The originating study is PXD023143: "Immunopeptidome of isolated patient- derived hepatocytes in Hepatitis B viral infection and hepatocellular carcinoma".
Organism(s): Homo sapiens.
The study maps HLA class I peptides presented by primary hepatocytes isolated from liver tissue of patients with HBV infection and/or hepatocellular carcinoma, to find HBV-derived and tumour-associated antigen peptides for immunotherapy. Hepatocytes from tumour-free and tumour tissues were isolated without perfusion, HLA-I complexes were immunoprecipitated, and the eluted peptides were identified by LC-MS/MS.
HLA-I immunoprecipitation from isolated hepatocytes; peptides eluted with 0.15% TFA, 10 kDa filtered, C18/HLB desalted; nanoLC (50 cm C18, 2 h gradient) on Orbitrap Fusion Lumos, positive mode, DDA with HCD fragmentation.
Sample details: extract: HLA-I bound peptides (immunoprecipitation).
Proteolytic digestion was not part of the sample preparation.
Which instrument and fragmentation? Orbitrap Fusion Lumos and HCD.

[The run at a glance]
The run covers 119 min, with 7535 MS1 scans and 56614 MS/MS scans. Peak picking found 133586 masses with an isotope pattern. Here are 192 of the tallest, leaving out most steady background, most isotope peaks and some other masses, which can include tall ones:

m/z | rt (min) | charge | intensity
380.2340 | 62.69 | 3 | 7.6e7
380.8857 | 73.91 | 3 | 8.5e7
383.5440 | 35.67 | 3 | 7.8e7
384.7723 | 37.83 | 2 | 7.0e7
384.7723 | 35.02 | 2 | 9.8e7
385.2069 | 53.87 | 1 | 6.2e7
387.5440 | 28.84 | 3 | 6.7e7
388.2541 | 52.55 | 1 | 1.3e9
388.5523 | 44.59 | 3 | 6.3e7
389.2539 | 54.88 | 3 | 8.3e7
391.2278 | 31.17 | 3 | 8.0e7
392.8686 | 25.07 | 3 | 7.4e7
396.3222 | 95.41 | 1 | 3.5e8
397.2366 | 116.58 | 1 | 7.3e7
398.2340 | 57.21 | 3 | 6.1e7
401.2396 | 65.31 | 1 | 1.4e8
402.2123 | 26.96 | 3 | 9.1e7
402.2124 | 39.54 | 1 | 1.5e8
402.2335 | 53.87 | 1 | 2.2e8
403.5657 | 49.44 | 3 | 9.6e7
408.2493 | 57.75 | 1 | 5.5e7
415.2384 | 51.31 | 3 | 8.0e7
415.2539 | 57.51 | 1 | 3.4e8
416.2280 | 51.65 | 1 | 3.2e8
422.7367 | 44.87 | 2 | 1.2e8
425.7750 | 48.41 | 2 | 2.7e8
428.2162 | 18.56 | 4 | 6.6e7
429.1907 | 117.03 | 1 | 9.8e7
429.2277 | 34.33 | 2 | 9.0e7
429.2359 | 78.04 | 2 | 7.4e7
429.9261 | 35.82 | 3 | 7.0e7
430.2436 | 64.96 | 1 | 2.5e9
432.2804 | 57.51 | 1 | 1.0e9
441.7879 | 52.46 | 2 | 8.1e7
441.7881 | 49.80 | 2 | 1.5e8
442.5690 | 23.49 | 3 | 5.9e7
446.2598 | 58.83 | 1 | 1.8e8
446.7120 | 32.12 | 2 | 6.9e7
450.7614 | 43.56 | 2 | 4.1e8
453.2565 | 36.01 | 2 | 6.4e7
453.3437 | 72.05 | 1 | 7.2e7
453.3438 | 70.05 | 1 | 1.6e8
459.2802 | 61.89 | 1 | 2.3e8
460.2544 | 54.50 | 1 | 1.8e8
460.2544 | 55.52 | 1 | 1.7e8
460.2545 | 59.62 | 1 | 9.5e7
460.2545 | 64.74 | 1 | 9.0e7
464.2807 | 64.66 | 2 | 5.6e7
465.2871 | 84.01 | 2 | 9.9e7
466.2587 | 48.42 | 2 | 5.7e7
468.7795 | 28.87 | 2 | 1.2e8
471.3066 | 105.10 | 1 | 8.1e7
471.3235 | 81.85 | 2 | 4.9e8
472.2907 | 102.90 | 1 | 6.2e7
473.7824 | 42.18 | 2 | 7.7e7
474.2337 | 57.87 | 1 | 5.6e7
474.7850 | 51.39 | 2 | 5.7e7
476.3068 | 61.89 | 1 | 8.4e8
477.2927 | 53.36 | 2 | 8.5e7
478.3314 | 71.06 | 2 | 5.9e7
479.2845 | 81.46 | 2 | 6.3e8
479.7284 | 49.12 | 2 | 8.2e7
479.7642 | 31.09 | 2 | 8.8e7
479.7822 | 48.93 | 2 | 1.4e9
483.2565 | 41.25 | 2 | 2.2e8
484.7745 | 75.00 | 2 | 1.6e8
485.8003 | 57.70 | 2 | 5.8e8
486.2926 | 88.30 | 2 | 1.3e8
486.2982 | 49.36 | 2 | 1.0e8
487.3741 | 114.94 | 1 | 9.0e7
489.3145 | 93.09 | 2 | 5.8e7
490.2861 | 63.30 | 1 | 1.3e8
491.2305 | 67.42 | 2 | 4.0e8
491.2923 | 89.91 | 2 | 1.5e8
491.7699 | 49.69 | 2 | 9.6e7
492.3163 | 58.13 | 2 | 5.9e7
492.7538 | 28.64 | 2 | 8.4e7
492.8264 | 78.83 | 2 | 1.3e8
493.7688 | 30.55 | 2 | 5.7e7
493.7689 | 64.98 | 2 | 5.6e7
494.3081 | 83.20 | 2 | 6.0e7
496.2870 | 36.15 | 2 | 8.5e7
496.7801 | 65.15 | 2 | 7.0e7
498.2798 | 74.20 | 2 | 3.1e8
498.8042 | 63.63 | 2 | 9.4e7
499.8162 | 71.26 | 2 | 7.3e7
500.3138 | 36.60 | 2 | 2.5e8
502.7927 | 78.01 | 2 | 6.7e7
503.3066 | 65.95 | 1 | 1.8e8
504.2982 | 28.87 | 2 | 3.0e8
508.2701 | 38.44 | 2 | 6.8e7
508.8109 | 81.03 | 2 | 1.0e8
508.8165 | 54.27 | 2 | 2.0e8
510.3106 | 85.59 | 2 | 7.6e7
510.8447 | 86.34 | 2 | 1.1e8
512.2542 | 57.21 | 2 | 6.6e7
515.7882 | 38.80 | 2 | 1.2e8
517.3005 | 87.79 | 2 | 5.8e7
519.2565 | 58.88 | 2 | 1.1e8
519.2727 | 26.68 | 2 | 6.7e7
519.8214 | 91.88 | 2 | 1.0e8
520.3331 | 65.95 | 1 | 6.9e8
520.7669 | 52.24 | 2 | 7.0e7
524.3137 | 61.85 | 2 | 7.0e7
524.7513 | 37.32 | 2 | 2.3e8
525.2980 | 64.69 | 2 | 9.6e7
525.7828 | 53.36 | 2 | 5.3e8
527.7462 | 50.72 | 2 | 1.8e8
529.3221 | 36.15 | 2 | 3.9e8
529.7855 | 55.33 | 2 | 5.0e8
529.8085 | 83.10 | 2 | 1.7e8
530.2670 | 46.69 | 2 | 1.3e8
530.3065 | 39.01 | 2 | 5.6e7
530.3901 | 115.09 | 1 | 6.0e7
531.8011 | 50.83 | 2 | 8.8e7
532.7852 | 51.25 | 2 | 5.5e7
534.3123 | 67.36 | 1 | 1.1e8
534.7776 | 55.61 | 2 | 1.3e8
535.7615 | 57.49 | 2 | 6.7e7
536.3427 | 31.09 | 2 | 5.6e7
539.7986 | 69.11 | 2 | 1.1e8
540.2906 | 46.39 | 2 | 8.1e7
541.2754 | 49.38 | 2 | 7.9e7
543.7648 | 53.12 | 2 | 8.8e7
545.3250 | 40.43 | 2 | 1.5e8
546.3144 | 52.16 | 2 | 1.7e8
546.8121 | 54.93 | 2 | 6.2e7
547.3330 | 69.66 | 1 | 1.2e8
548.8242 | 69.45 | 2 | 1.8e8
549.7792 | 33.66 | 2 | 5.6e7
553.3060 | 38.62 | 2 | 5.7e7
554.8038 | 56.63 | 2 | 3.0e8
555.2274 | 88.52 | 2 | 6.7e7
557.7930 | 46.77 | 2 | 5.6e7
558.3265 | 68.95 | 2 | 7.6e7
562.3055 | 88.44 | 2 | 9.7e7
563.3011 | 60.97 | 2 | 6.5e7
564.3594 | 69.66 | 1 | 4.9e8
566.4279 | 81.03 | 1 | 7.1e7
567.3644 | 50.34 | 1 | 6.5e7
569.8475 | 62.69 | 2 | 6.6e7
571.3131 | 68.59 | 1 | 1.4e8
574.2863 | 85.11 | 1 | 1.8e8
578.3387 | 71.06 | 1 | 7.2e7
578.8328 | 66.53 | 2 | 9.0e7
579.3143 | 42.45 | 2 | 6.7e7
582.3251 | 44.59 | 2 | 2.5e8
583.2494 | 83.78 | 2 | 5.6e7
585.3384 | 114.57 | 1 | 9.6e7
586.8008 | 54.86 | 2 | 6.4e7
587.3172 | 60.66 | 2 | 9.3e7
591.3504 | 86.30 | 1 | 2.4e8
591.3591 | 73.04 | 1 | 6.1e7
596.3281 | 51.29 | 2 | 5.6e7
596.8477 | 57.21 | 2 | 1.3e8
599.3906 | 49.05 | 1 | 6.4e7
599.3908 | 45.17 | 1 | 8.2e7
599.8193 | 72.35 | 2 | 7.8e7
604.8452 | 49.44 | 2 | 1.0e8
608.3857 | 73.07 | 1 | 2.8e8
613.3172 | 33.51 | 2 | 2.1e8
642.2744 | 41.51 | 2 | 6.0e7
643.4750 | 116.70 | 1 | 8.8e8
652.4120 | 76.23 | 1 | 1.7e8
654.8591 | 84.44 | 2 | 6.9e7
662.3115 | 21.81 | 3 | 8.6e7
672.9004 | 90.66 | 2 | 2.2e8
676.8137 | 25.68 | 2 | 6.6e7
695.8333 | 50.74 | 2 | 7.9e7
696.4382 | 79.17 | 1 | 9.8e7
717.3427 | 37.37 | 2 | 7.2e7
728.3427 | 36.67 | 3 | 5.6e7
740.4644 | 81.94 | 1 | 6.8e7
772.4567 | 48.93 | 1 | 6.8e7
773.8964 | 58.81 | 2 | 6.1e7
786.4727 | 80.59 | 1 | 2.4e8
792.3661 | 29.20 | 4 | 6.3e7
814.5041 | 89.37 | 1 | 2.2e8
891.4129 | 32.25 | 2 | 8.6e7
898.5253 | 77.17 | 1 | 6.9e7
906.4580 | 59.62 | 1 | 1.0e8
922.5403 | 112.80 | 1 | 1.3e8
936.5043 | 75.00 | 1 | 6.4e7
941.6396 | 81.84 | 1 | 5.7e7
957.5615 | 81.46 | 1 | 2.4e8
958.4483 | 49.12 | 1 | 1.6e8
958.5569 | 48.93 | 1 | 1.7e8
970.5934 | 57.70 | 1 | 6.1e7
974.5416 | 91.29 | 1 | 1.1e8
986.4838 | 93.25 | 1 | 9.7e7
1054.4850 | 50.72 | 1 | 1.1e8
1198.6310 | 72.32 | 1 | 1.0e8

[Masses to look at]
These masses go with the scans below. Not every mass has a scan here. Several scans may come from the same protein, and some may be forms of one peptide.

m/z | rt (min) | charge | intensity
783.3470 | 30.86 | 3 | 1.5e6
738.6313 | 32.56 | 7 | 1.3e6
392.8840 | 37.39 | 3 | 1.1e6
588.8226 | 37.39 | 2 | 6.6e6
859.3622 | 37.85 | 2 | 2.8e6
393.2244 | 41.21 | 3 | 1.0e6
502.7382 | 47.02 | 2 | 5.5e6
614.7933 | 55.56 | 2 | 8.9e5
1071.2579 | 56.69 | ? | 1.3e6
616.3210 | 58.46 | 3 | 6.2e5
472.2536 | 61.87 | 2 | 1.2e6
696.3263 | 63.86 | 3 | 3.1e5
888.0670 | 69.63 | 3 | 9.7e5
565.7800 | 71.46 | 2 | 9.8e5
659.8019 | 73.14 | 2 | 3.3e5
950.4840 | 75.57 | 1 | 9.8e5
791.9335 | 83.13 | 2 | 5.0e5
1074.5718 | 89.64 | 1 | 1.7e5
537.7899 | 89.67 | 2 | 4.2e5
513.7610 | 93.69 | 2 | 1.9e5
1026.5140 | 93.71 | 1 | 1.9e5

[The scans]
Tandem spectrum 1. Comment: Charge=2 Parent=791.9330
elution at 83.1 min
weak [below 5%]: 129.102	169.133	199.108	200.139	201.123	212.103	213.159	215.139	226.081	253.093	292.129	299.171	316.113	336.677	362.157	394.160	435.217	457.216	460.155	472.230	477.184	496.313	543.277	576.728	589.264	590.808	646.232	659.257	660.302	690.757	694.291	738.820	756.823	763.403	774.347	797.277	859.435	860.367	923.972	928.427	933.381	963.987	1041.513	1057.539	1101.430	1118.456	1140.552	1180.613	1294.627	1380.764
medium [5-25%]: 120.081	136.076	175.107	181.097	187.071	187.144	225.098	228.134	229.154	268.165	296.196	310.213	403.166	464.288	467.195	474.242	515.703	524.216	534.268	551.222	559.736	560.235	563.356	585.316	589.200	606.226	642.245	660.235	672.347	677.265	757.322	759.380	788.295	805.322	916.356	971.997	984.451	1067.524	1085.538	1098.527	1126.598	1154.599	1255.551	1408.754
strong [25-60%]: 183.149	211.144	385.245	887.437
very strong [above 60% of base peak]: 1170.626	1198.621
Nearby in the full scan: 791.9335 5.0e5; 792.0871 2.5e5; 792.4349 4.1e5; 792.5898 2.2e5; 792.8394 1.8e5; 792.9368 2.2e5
Peptide: RWELSSQPTIPIVG
Probability correct: 99%
What each peak is: y2 (175.11), y4 (385.25), b3 (472.23), b4 (585.32), b5 (672.35), b6 (759.38), b7 (887.44), b9 (1085.54), b9++ (543.28), b10 (1198.62), b12 (1408.75), b7-H2O++ (435.22), b9-H2O (1067.52), b9-H2O++ (534.27), b10-H2O (1180.61), b10-H2O++ (590.81), a9 (1057.54), a10 (1170.63), a12 (1380.76), internal PIV (310.21)

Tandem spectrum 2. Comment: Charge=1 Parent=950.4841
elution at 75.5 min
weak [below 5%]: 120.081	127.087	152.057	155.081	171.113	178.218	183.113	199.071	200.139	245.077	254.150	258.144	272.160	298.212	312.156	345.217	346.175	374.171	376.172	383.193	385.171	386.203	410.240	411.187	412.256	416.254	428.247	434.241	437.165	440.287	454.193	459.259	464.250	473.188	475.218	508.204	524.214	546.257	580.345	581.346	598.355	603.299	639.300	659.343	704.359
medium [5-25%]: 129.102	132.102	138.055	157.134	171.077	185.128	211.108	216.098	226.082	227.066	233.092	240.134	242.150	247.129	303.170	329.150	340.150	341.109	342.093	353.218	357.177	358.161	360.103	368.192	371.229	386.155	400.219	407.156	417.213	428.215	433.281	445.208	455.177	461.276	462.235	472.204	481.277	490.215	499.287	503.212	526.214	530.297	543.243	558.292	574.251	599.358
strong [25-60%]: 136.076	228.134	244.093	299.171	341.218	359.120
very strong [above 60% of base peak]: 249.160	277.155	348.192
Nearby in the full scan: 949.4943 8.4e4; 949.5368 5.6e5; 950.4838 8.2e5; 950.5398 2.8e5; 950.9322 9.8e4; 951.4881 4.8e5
Peptide: YIALNEDL
Probability correct: 50%
Alternatives: YLALNEDL (confidence 50%)
These differ only by I and L, which have the same mass.
What each peak is, taking the likeliest candidate: y1 (132.10), y2 (247.13), y3 (376.17), y4 (490.22), y5 (603.30), b2 (277.16), b3 (348.19), b4 (461.28), b6 (704.36), y3-H2O (358.16), y4-H2O (472.20), y4-NH3 (473.19), b5-NH3 (558.29), a2 (249.16), a4 (433.28), internal IAL (298.21), internal ALN (299.17), internal NED-H2O (341.11), internal LNE (357.18), internal NED (359.12), internal IALN (412.26), internal ALNE (428.22), Y immonium (136.08)

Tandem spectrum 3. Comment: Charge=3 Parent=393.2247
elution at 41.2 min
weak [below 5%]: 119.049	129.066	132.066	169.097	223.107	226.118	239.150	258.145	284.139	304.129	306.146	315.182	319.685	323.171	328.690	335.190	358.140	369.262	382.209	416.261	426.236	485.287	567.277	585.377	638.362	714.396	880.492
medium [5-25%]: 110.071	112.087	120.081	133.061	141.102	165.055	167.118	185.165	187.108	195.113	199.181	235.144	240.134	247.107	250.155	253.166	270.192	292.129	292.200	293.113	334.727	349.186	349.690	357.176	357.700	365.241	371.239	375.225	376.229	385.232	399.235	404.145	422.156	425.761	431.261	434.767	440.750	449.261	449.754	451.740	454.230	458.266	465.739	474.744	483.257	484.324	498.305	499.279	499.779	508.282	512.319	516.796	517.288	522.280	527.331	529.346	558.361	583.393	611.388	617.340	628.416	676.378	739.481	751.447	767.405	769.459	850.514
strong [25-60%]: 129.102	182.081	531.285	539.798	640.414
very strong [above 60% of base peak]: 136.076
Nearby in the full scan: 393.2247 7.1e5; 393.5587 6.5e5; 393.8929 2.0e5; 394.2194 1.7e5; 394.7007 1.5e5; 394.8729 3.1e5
Peptide: VIRELKEQY
Probability correct: 99%
What each peak is: y1 (182.08), y4 (567.28), y4++ (284.14), y7++ (483.26), y8++ (539.80), b3 (369.26), b4 (498.31), b5 (611.39), b6 (739.48), b7++ (434.77), y2-H2O (292.13), y2-NH3 (293.11), y3-NH3 (422.16), y7-NH3++ (474.74), y8-NH3++ (531.29), b7-H2O (850.51), b7-H2O++ (425.76), a2 (185.17), a5 (583.39), internal IRE (399.24), internal IREL (512.32), internal RELK (527.33), R-NH3 immonium (112.09), Y immonium (136.08)

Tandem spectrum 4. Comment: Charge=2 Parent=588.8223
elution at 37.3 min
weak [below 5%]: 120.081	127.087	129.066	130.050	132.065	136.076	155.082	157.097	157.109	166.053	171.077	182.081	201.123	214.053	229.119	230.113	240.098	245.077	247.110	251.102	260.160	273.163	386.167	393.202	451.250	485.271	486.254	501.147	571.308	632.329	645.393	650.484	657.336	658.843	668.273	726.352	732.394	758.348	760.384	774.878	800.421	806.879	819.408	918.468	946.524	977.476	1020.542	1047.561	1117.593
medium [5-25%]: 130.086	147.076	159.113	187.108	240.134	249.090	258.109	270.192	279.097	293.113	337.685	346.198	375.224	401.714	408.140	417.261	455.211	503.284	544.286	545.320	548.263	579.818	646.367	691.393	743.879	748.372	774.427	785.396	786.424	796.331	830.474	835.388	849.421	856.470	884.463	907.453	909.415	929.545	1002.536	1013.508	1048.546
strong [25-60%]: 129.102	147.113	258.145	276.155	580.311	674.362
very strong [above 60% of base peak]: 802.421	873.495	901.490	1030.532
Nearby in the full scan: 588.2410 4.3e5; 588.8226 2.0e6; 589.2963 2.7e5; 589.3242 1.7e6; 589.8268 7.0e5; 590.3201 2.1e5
Peptide: RIFQEQVEK
Probability correct: 99%
What each peak is: y1 (147.11), y2 (276.16), y3 (375.22), y4 (503.28), y5 (632.33), y6 (760.38), y7 (907.45), y8 (1020.54), b2 (270.19), b3 (417.26), b4 (545.32), b4++ (273.16), b5 (674.36), b5++ (337.69), b6 (802.42), b6++ (401.71), b7 (901.49), b7++ (451.25), b8 (1030.53), y1-H2O (129.10), y1-NH3 (130.09), y2-H2O (258.15), y4-H2O (485.27), y4-NH3 (486.25), b5-NH3 (657.34), b6-NH3 (785.40), b6-NH3++ (393.20), b7-NH3 (884.46), b8-NH3 (1013.51), a5 (646.37), a6 (774.43), a7 (873.50), a8 (1002.54), precursor-H2O++ (579.82), precursor-NH3++ (580.31), internal VE-CO (201.12), internal VE (229.12), internal QE-CO (230.11), internal QE-H2O (240.10), internal QE (258.11), internal QEQ (386.17), F immonium (120.08)

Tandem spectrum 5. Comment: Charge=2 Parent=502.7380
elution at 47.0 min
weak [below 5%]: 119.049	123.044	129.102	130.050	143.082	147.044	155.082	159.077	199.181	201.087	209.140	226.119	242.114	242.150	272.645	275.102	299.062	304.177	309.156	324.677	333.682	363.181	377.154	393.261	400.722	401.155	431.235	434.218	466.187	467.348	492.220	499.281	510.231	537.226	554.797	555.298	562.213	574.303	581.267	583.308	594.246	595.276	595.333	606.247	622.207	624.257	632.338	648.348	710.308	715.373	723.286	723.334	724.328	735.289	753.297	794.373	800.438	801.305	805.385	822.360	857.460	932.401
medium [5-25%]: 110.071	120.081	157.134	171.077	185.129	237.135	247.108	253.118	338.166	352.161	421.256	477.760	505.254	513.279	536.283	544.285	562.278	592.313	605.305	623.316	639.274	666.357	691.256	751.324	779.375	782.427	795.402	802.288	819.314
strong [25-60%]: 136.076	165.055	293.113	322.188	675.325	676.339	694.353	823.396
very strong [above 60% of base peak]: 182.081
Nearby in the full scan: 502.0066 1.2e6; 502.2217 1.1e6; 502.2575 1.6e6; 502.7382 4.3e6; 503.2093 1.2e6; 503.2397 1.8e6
Peptide: ALHVDSAEY
Probability correct: 99%
What each peak is: y1 (182.08), b2 (185.13), b3 (322.19), b4 (421.26), b5 (536.28), b6 (623.32), b7 (694.35), b8 (823.40), y2-H2O (293.11), b3-H2O (304.18), b6-H2O (605.31), b7-H2O (676.34), b8-H2O (805.39), a2 (157.13), a4 (393.26), a7 (666.36), a8 (795.40), internal SA (159.08), internal AE (201.09), internal HV-CO (209.14), internal HV (237.14), internal HVD (352.16), H immonium (110.07), Y immonium (136.08)

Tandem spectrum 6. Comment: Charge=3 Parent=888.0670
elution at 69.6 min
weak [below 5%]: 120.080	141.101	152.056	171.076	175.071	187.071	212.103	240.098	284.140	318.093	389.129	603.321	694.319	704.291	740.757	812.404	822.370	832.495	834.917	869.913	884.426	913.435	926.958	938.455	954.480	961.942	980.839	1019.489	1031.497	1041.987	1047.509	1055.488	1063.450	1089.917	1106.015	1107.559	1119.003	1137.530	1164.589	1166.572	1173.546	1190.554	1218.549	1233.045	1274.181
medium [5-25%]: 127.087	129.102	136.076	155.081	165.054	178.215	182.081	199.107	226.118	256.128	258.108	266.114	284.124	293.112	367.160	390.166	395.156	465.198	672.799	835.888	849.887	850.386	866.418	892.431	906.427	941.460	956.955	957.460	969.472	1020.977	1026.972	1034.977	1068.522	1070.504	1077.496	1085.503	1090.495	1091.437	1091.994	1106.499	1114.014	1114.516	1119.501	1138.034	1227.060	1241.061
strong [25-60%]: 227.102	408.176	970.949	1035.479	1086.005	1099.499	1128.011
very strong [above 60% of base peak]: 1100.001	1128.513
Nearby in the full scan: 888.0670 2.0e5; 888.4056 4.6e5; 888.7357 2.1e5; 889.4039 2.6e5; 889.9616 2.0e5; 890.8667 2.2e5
Peptide: DSDAASQRMEPRAPWIEQEGPEY
Probability correct: 99%
What each peak is: y1 (182.08), y3 (408.18), y4 (465.20), y19++ (1137.53), b3 (318.09), b4 (389.13), b10 (1091.44), b12++ (672.80), b15++ (849.89), b16++ (906.43), b17++ (970.95), b18++ (1034.98), b19++ (1099.50), b20++ (1128.01), b22++ (1241.06), y2-H2O (293.11), y3-H2O (390.17), y6-H2O (704.29), b17-H2O++ (961.94), b19-H2O++ (1090.50), b20-H2O++ (1119.00), b20-NH3++ (1119.50), a2 (175.07), a10 (1063.45), internal GP-CO (127.09), internal GP (155.08), internal DA (187.07), internal EP-CO (199.11), internal EP (227.10), internal EQ-H2O (240.10), internal EQ (258.11), internal EGP-H2O (266.11), internal EGP (284.12), internal PW (284.14), Y immonium (136.08), b15++ iso1 (850.39), b18++ iso1 (1035.48), b19++ iso1 (1100.00), b20++ iso1 (1128.51), y19++ iso1 (1138.03)

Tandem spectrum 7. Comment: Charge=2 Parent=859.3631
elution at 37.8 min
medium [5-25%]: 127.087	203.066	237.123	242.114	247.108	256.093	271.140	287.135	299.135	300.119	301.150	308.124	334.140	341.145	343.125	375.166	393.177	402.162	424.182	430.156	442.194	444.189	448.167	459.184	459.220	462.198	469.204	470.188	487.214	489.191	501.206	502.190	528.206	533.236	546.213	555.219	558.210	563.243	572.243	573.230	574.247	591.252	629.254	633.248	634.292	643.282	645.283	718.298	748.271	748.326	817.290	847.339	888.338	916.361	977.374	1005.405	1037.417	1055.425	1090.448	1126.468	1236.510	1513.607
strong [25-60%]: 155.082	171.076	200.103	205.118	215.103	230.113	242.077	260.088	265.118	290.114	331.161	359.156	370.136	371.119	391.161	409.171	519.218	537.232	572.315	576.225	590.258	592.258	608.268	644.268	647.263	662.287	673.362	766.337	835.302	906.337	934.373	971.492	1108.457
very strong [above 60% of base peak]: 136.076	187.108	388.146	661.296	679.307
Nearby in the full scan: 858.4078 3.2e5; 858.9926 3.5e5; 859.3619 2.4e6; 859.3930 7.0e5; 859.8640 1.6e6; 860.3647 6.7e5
Peptide: GSYTQAASSDSAQGSDVS
Probability correct: 99%
What each peak is: y2 (205.12), y6 (592.26), b3 (308.12), b4 (409.17), b5 (537.23), b6 (608.27), b7 (679.31), b8 (766.34), b11 (1055.43), b12 (1126.47), b16 (1513.61), y2-H2O (187.11), y6-H2O (574.25), y7-H2O (645.28), y9-H2O (847.34), y10-H2O (934.37), b3-H2O (290.11), b4-H2O (391.16), b5-H2O (519.22), b6-H2O (590.26), b7-H2O (661.30), b7-NH3 (662.29), b8-H2O (748.33), b11-H2O (1037.42), b12-H2O (1108.46), b13-H2O (1236.51), internal AAS (230.11), internal GSD-H2O (242.08), internal GSD (260.09), internal QAA (271.14), internal SAQ (287.14), internal TQA (301.15), internal GSDV (359.16), internal YTQ-H2O (375.17), internal QGSD (388.15), internal YTQ (393.18), internal DSAQ (402.16), Y immonium (136.08)

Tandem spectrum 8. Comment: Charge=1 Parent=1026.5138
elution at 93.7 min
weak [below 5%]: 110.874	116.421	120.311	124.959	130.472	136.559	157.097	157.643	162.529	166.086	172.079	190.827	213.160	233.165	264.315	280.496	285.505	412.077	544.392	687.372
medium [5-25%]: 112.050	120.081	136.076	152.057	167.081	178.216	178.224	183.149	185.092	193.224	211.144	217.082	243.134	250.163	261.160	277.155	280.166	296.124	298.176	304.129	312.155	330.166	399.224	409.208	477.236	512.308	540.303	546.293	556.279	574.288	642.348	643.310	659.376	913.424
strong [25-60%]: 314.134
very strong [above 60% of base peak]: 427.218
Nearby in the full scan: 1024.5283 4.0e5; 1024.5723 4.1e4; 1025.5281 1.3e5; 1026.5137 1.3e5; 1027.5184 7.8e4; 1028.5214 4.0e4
Peptide: IPSELFSSF
Probability correct: 99%
What each peak is: y1 (166.09), y8 (913.42), b2 (211.14), b3 (298.18), b4 (427.22), b5 (540.30), b6 (687.37), b4-H2O (409.21), a2 (183.15), a4 (399.22), a5 (512.31), a6 (659.38), internal PSE-H2O (296.12), internal SEL-H2O (312.16), internal PSE (314.13), internal SEL (330.17), internal SELF (477.24), internal PSELF (574.29), F immonium (120.08)

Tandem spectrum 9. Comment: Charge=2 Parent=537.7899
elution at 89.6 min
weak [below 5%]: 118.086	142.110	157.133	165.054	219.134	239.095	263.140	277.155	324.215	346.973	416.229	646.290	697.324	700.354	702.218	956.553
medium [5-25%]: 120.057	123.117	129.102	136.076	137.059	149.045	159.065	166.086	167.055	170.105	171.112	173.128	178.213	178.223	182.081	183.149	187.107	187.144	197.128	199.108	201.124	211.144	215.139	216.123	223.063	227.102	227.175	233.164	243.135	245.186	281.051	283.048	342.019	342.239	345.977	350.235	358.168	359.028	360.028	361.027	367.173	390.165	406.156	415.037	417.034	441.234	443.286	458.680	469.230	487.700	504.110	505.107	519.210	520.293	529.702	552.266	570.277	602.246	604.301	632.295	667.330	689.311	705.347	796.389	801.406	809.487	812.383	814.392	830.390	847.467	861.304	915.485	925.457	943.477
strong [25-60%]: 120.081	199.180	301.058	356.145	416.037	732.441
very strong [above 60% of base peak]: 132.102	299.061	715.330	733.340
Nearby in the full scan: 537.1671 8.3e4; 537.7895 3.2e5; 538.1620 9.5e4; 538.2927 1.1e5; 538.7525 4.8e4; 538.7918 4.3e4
Peptide: YPEEITPLL
Probability correct: 98%
What each peak is: y1 (132.10), y2 (245.19), y3 (342.24), y4 (443.29), b3 (390.17), b4 (519.21), b5 (632.30), b6 (733.34), b7 (830.39), b8 (943.48), y2-H2O (227.18), b6-H2O (715.33), b7-H2O (812.38), a5 (604.30), a6 (705.35), a8 (915.49), internal PEE (356.15), internal EITP (441.23), internal PEEI (469.23), internal PEEIT (570.28), internal PEEITP (667.33), Y immonium (136.08)

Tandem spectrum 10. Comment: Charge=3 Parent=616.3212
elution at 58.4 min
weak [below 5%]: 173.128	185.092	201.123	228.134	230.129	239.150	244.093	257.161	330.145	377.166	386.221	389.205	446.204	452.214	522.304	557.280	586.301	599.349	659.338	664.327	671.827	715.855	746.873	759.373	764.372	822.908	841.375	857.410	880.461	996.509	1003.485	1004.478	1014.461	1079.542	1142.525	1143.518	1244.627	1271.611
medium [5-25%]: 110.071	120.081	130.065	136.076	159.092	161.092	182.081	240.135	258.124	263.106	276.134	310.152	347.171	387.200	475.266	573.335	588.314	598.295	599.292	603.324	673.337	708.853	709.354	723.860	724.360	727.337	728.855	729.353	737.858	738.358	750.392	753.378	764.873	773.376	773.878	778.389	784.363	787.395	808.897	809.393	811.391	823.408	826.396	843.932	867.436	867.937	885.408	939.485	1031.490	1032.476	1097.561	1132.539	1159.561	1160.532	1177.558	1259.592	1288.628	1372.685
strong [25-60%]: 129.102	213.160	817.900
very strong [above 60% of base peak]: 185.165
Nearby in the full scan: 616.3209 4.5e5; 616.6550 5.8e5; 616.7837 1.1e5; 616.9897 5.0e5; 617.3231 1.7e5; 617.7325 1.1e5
Peptide: LVETRPAGDGTFQKWAA
Probability correct: 99%
What each peak is: y2 (161.09), y3 (347.17), y4 (475.27), y5 (603.32), y6 (750.39), y14++ (753.38), y15++ (817.90), y16++ (867.44), b2 (213.16), b5 (599.35), b9 (939.49), b10 (996.51), b11 (1097.56), b12 (1244.63), b13 (1372.69), b15++ (843.93), y5-NH3 (586.30), y15-H2O++ (808.90), y15-NH3++ (809.39), b11-H2O (1079.54), a2 (185.17), internal AGD (244.09), internal KWA (386.22), internal ETR (387.20), F immonium (120.08), W immonium (159.09), y16++ iso1 (867.94)

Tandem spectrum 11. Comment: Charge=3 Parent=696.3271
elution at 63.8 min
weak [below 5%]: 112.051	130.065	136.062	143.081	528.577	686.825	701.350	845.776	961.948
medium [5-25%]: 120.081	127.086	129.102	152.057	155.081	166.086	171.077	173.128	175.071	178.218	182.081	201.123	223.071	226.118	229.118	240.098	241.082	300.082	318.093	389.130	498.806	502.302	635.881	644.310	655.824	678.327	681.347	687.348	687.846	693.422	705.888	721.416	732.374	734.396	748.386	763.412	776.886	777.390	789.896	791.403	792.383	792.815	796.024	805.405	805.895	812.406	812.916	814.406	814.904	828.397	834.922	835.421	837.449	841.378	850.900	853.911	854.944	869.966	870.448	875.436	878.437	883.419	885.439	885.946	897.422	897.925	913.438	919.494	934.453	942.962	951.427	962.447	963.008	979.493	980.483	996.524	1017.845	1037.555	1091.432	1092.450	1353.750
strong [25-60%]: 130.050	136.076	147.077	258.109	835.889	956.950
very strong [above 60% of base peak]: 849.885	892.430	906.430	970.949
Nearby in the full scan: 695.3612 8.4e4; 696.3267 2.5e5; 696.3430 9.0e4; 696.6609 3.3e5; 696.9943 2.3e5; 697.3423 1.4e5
Against scan 6, the neutral mass is about 575.22 Da lighter. The peaks in common include scan 6's b3, b4, b10, b15++, b16++ and b17++.
Peptide: DSDAASQRMEPRAPWIEQ
Probability correct: 90%
What each peak is: y1 (147.08), y8 (996.52), y13++ (814.41), y15++ (885.44), y16++ (942.96), b3 (318.09), b4 (389.13), b10 (1091.43), b15++ (849.89), b16++ (906.43), b17++ (970.95), y1-NH3 (130.05), y2-H2O (258.11), y8-NH3 (979.49), y13-H2O++ (805.41), y13-NH3++ (805.90), b3-H2O (300.08), b15-NH3++ (841.38), b16-H2O++ (897.42), b17-H2O++ (961.95), a2 (175.07), internal AA (143.08), internal PRAPWI (721.42), y13++ iso1 (814.90), y15++ iso1 (885.95), b16-H2O++ iso1 (897.93), b17-H2O++ iso1 (962.45)

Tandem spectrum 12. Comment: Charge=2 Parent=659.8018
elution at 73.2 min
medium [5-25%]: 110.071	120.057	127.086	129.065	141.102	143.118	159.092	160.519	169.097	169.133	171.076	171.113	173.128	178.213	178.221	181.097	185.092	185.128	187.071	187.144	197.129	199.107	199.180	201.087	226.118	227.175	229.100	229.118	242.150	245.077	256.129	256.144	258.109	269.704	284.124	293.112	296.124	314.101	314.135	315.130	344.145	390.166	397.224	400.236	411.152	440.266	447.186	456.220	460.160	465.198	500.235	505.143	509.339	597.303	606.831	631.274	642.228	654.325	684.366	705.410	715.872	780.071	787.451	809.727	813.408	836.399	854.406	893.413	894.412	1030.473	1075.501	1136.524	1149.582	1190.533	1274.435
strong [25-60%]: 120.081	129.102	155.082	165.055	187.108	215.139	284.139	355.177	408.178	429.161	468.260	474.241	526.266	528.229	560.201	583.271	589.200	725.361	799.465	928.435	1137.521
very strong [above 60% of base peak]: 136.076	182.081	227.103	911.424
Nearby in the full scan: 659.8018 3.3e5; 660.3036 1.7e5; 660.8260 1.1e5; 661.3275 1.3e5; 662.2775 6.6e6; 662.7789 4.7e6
Relative to scan 6, this peptide measures about 1343.59 Da lighter. The peaks in common include scan 6's y1, y3 and y4.
Peptide: APWIEQEGPEY
Probability correct: 99%
What each peak is: y1 (182.08), y3 (408.18), y4 (465.20), b2 (169.10), b3 (355.18), b4 (468.26), b5 (597.30), b6 (725.36), b7 (854.41), b8 (911.42), b10 (1137.52), y2-H2O (293.11), y3-H2O (390.17), y4-H2O (447.19), b7-H2O (836.40), b8-H2O (893.41), a2 (141.10), a4 (440.27), internal EGP (284.12), internal QEG (315.13), internal PWI (397.22), internal IEQE (500.24), internal PWIE (526.27), internal PWIEQ (654.33), Y immonium (136.08), W immonium (159.09)

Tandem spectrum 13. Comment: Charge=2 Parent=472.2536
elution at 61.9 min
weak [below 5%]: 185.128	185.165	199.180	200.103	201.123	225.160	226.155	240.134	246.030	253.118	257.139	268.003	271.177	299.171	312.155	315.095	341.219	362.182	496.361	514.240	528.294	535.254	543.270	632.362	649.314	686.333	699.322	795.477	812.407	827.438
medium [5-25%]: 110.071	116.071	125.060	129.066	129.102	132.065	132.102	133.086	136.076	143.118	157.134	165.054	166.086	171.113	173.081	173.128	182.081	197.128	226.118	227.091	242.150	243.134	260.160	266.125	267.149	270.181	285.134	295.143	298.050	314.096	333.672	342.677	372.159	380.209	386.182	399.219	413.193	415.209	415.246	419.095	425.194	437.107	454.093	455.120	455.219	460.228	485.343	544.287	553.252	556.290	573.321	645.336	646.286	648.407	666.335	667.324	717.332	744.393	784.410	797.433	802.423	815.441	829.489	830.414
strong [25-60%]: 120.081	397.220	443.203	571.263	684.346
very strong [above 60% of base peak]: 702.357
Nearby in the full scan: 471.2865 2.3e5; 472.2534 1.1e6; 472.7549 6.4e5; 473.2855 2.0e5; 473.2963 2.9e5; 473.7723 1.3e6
Peptide: GALGTFHQL
Probability correct: 99%
What each peak is: y1 (132.10), y2 (260.16), y3 (397.22), y4 (544.29), y5 (645.34), y6 (702.36), y7 (815.44), b2 (129.07), b3 (242.15), b4 (299.17), b7 (684.35), b7++ (342.68), b8 (812.41), y2-NH3 (243.13), y7-H2O (797.43), y7-H2O++ (399.22), b7-H2O (666.34), b7-H2O++ (333.67), a4 (271.18), a8 (784.41), internal TFH (386.18), internal FHQ (413.19), internal GTFH (443.20), internal TFHQ (514.24), H immonium (110.07), F immonium (120.08)

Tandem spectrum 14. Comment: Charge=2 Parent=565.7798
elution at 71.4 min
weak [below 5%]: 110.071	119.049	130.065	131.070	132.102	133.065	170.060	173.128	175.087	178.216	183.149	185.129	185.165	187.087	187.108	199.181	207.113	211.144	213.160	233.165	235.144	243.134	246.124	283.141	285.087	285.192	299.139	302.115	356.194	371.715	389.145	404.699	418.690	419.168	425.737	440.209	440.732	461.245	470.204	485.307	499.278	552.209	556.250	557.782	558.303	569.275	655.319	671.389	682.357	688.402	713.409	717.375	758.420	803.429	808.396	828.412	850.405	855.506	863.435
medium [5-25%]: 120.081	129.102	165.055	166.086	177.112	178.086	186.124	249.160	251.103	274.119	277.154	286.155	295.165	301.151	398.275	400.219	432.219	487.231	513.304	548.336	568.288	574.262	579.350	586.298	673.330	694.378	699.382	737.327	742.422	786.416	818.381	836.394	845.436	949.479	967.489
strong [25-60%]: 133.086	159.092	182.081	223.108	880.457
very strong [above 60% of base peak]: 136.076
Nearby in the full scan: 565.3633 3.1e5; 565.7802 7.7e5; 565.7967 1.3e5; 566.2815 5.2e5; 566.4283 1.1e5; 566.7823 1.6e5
Peptide: YSWDGKVLY
Probability correct: 99%
What each peak is: y1 (182.08), y2 (295.17), y5 (579.35), y6 (694.38), y7 (880.46), y7++ (440.73), y8 (967.49), b2 (251.10), b4 (552.21), b6 (737.33), b7 (836.39), b8 (949.48), y2-H2O (277.15), y7-NH3 (863.44), y7-NH3++ (432.22), b3-H2O (419.17), b7-H2O (818.38), a2 (223.11), a7 (808.40), internal VL-CO (185.17), internal GK (186.12), internal VL (213.16), internal SW-CO (246.12), internal SW (274.12), internal GKV (285.19), internal DGK (301.15), internal WD (302.12), internal SWD (389.15), internal GKVL (398.28), internal DGKV (400.22), internal WDGK (487.23), Y immonium (136.08), W immonium (159.09)

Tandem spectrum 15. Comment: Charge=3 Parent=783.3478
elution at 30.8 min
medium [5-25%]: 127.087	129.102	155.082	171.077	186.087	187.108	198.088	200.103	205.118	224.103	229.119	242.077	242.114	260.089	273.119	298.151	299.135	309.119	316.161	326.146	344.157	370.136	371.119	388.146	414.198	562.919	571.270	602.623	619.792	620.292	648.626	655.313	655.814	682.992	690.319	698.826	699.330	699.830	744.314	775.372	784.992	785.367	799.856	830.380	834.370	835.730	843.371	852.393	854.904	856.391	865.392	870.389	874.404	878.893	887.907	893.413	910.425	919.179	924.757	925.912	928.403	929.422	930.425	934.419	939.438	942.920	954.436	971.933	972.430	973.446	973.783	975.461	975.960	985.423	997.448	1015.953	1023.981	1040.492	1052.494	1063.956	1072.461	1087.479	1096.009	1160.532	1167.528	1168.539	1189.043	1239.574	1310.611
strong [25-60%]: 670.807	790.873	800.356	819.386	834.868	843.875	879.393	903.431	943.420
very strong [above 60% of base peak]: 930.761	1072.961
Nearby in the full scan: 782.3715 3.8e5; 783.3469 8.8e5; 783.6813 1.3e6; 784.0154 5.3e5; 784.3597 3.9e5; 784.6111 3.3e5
Peptide: SSDRKGGSYTQAASSDSAQGSDVS
Probability correct: 99%
What each peak is: y2 (205.12), y22++ (1087.48), b6++ (316.16), b8 (775.37), b11 (1167.53), b12++ (619.79), b13++ (655.31), b14++ (698.83), b16++ (799.86), b17++ (843.37), b18++ (878.89), b19++ (942.92), b22++ (1072.46), y2-H2O (187.11), b14-NH3++ (690.32), b17-H2O++ (834.37), b22-NH3++ (1063.96), b12++ iso1 (620.29), b14++ iso1 (699.33), b14++ iso2 (699.83), b16++ iso1 (800.36), b11 iso1 (1168.54)

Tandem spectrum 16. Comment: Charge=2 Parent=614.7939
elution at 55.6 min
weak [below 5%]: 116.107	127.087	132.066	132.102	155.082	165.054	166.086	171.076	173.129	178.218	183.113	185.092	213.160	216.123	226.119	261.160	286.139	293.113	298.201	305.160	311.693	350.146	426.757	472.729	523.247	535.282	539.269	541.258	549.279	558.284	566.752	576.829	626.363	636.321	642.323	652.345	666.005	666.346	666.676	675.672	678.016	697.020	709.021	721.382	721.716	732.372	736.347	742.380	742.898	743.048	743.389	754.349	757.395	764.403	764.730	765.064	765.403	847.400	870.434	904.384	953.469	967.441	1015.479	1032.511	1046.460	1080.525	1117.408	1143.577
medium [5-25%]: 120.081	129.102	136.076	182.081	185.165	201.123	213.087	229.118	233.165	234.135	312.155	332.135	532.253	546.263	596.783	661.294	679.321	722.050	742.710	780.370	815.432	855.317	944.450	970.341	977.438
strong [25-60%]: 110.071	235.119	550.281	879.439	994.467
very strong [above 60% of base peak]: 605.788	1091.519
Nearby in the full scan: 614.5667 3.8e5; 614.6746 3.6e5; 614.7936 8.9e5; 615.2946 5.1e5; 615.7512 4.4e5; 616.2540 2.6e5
Peptide: HPDVTEPMRF
Probability correct: 99%
What each peak is: y1 (166.09), y4 (550.28), y5 (679.32), y6 (780.37), y7 (879.44), y8 (994.47), y9 (1091.52), y9++ (546.26), b2 (235.12), b3 (350.15), b9++ (532.25), y2-NH3 (305.16), y8-NH3 (977.44), b3-H2O (332.14), b6-H2O (661.29), b9-H2O++ (523.25), precursor-H2O++ (605.79), internal VT-CO (173.13), internal VT-H2O (183.11), internal PD-CO (185.09), internal VT (201.12), internal PD (213.09), internal PDV (312.16), H immonium (110.07), F immonium (120.08)

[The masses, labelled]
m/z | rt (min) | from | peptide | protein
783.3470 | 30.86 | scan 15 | SSDRKGGSYTQAASSDSAQGSDVS | HLA-A
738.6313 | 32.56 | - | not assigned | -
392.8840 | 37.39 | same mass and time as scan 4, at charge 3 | RIFQEQVEK | NR2F2 (or a close relative)
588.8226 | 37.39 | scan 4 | RIFQEQVEK | NR2F2 (or a close relative)
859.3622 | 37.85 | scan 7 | GSYTQAASSDSAQGSDVS | HLA-A
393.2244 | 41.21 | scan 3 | VIRELKEQY | NGDN
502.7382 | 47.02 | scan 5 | ALHVDSAEY | NR2F2 (or a close relative)
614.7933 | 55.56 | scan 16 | HPDVTEPMRF | RALGAPA2
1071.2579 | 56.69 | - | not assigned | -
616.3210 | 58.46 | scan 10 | LVETRPAGDGTFQKWAA | HLA-A (or a close relative)
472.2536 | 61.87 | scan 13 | GALGTFHQL | SLC2A2
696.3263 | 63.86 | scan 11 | DSDAASQRMEPRAPWIEQ | HLA-A
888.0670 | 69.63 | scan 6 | DSDAASQRMEPRAPWIEQEGPEY | HLA-A
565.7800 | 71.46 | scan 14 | YSWDGKVLY | RALGAPA2
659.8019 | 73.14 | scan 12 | APWIEQEGPEY | HLA-A (or a close relative)
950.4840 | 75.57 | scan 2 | YIALNEDL (I or L uncertain) | HLA-A (or a close relative)
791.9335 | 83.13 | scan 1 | RWELSSQPTIPIVG | HLA-A
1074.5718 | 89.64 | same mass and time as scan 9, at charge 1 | YPEEITPLL | RALGAPA2
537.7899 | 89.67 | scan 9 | YPEEITPLL | RALGAPA2
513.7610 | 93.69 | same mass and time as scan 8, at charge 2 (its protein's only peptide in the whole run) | IPSELFSSF | XPO4 (rests on one peptide)
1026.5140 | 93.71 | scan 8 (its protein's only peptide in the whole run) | IPSELFSSF | XPO4 (rests on one peptide)

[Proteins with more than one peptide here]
- Scans 1, 2, 6, 7, 10, 11, 12 and 15: 8 peptides of HLA class I histocompatibility antigen, A alpha chain (HLA-A, P04439). These scans cover residues 61-83, 147-154, 254-270, 297-310 and 336-359 of its 365 residues. 3 of the peptides could also come from a close relative.
- Scans 4 and 5: 2 peptides of COUP transcription factor 2 (NR2F2, P24468). These scans cover residues 293-301 and 304-312 of its 414 residues. Each could also come from a close relative.
- Scans 9, 14 and 16: 3 peptides of Ral GTPase-activating protein subunit alpha-2 (RALGAPA2, Q2PPJ7). These scans cover residues 187-195, 702-711 and 1470-1478 of its 1873 residues.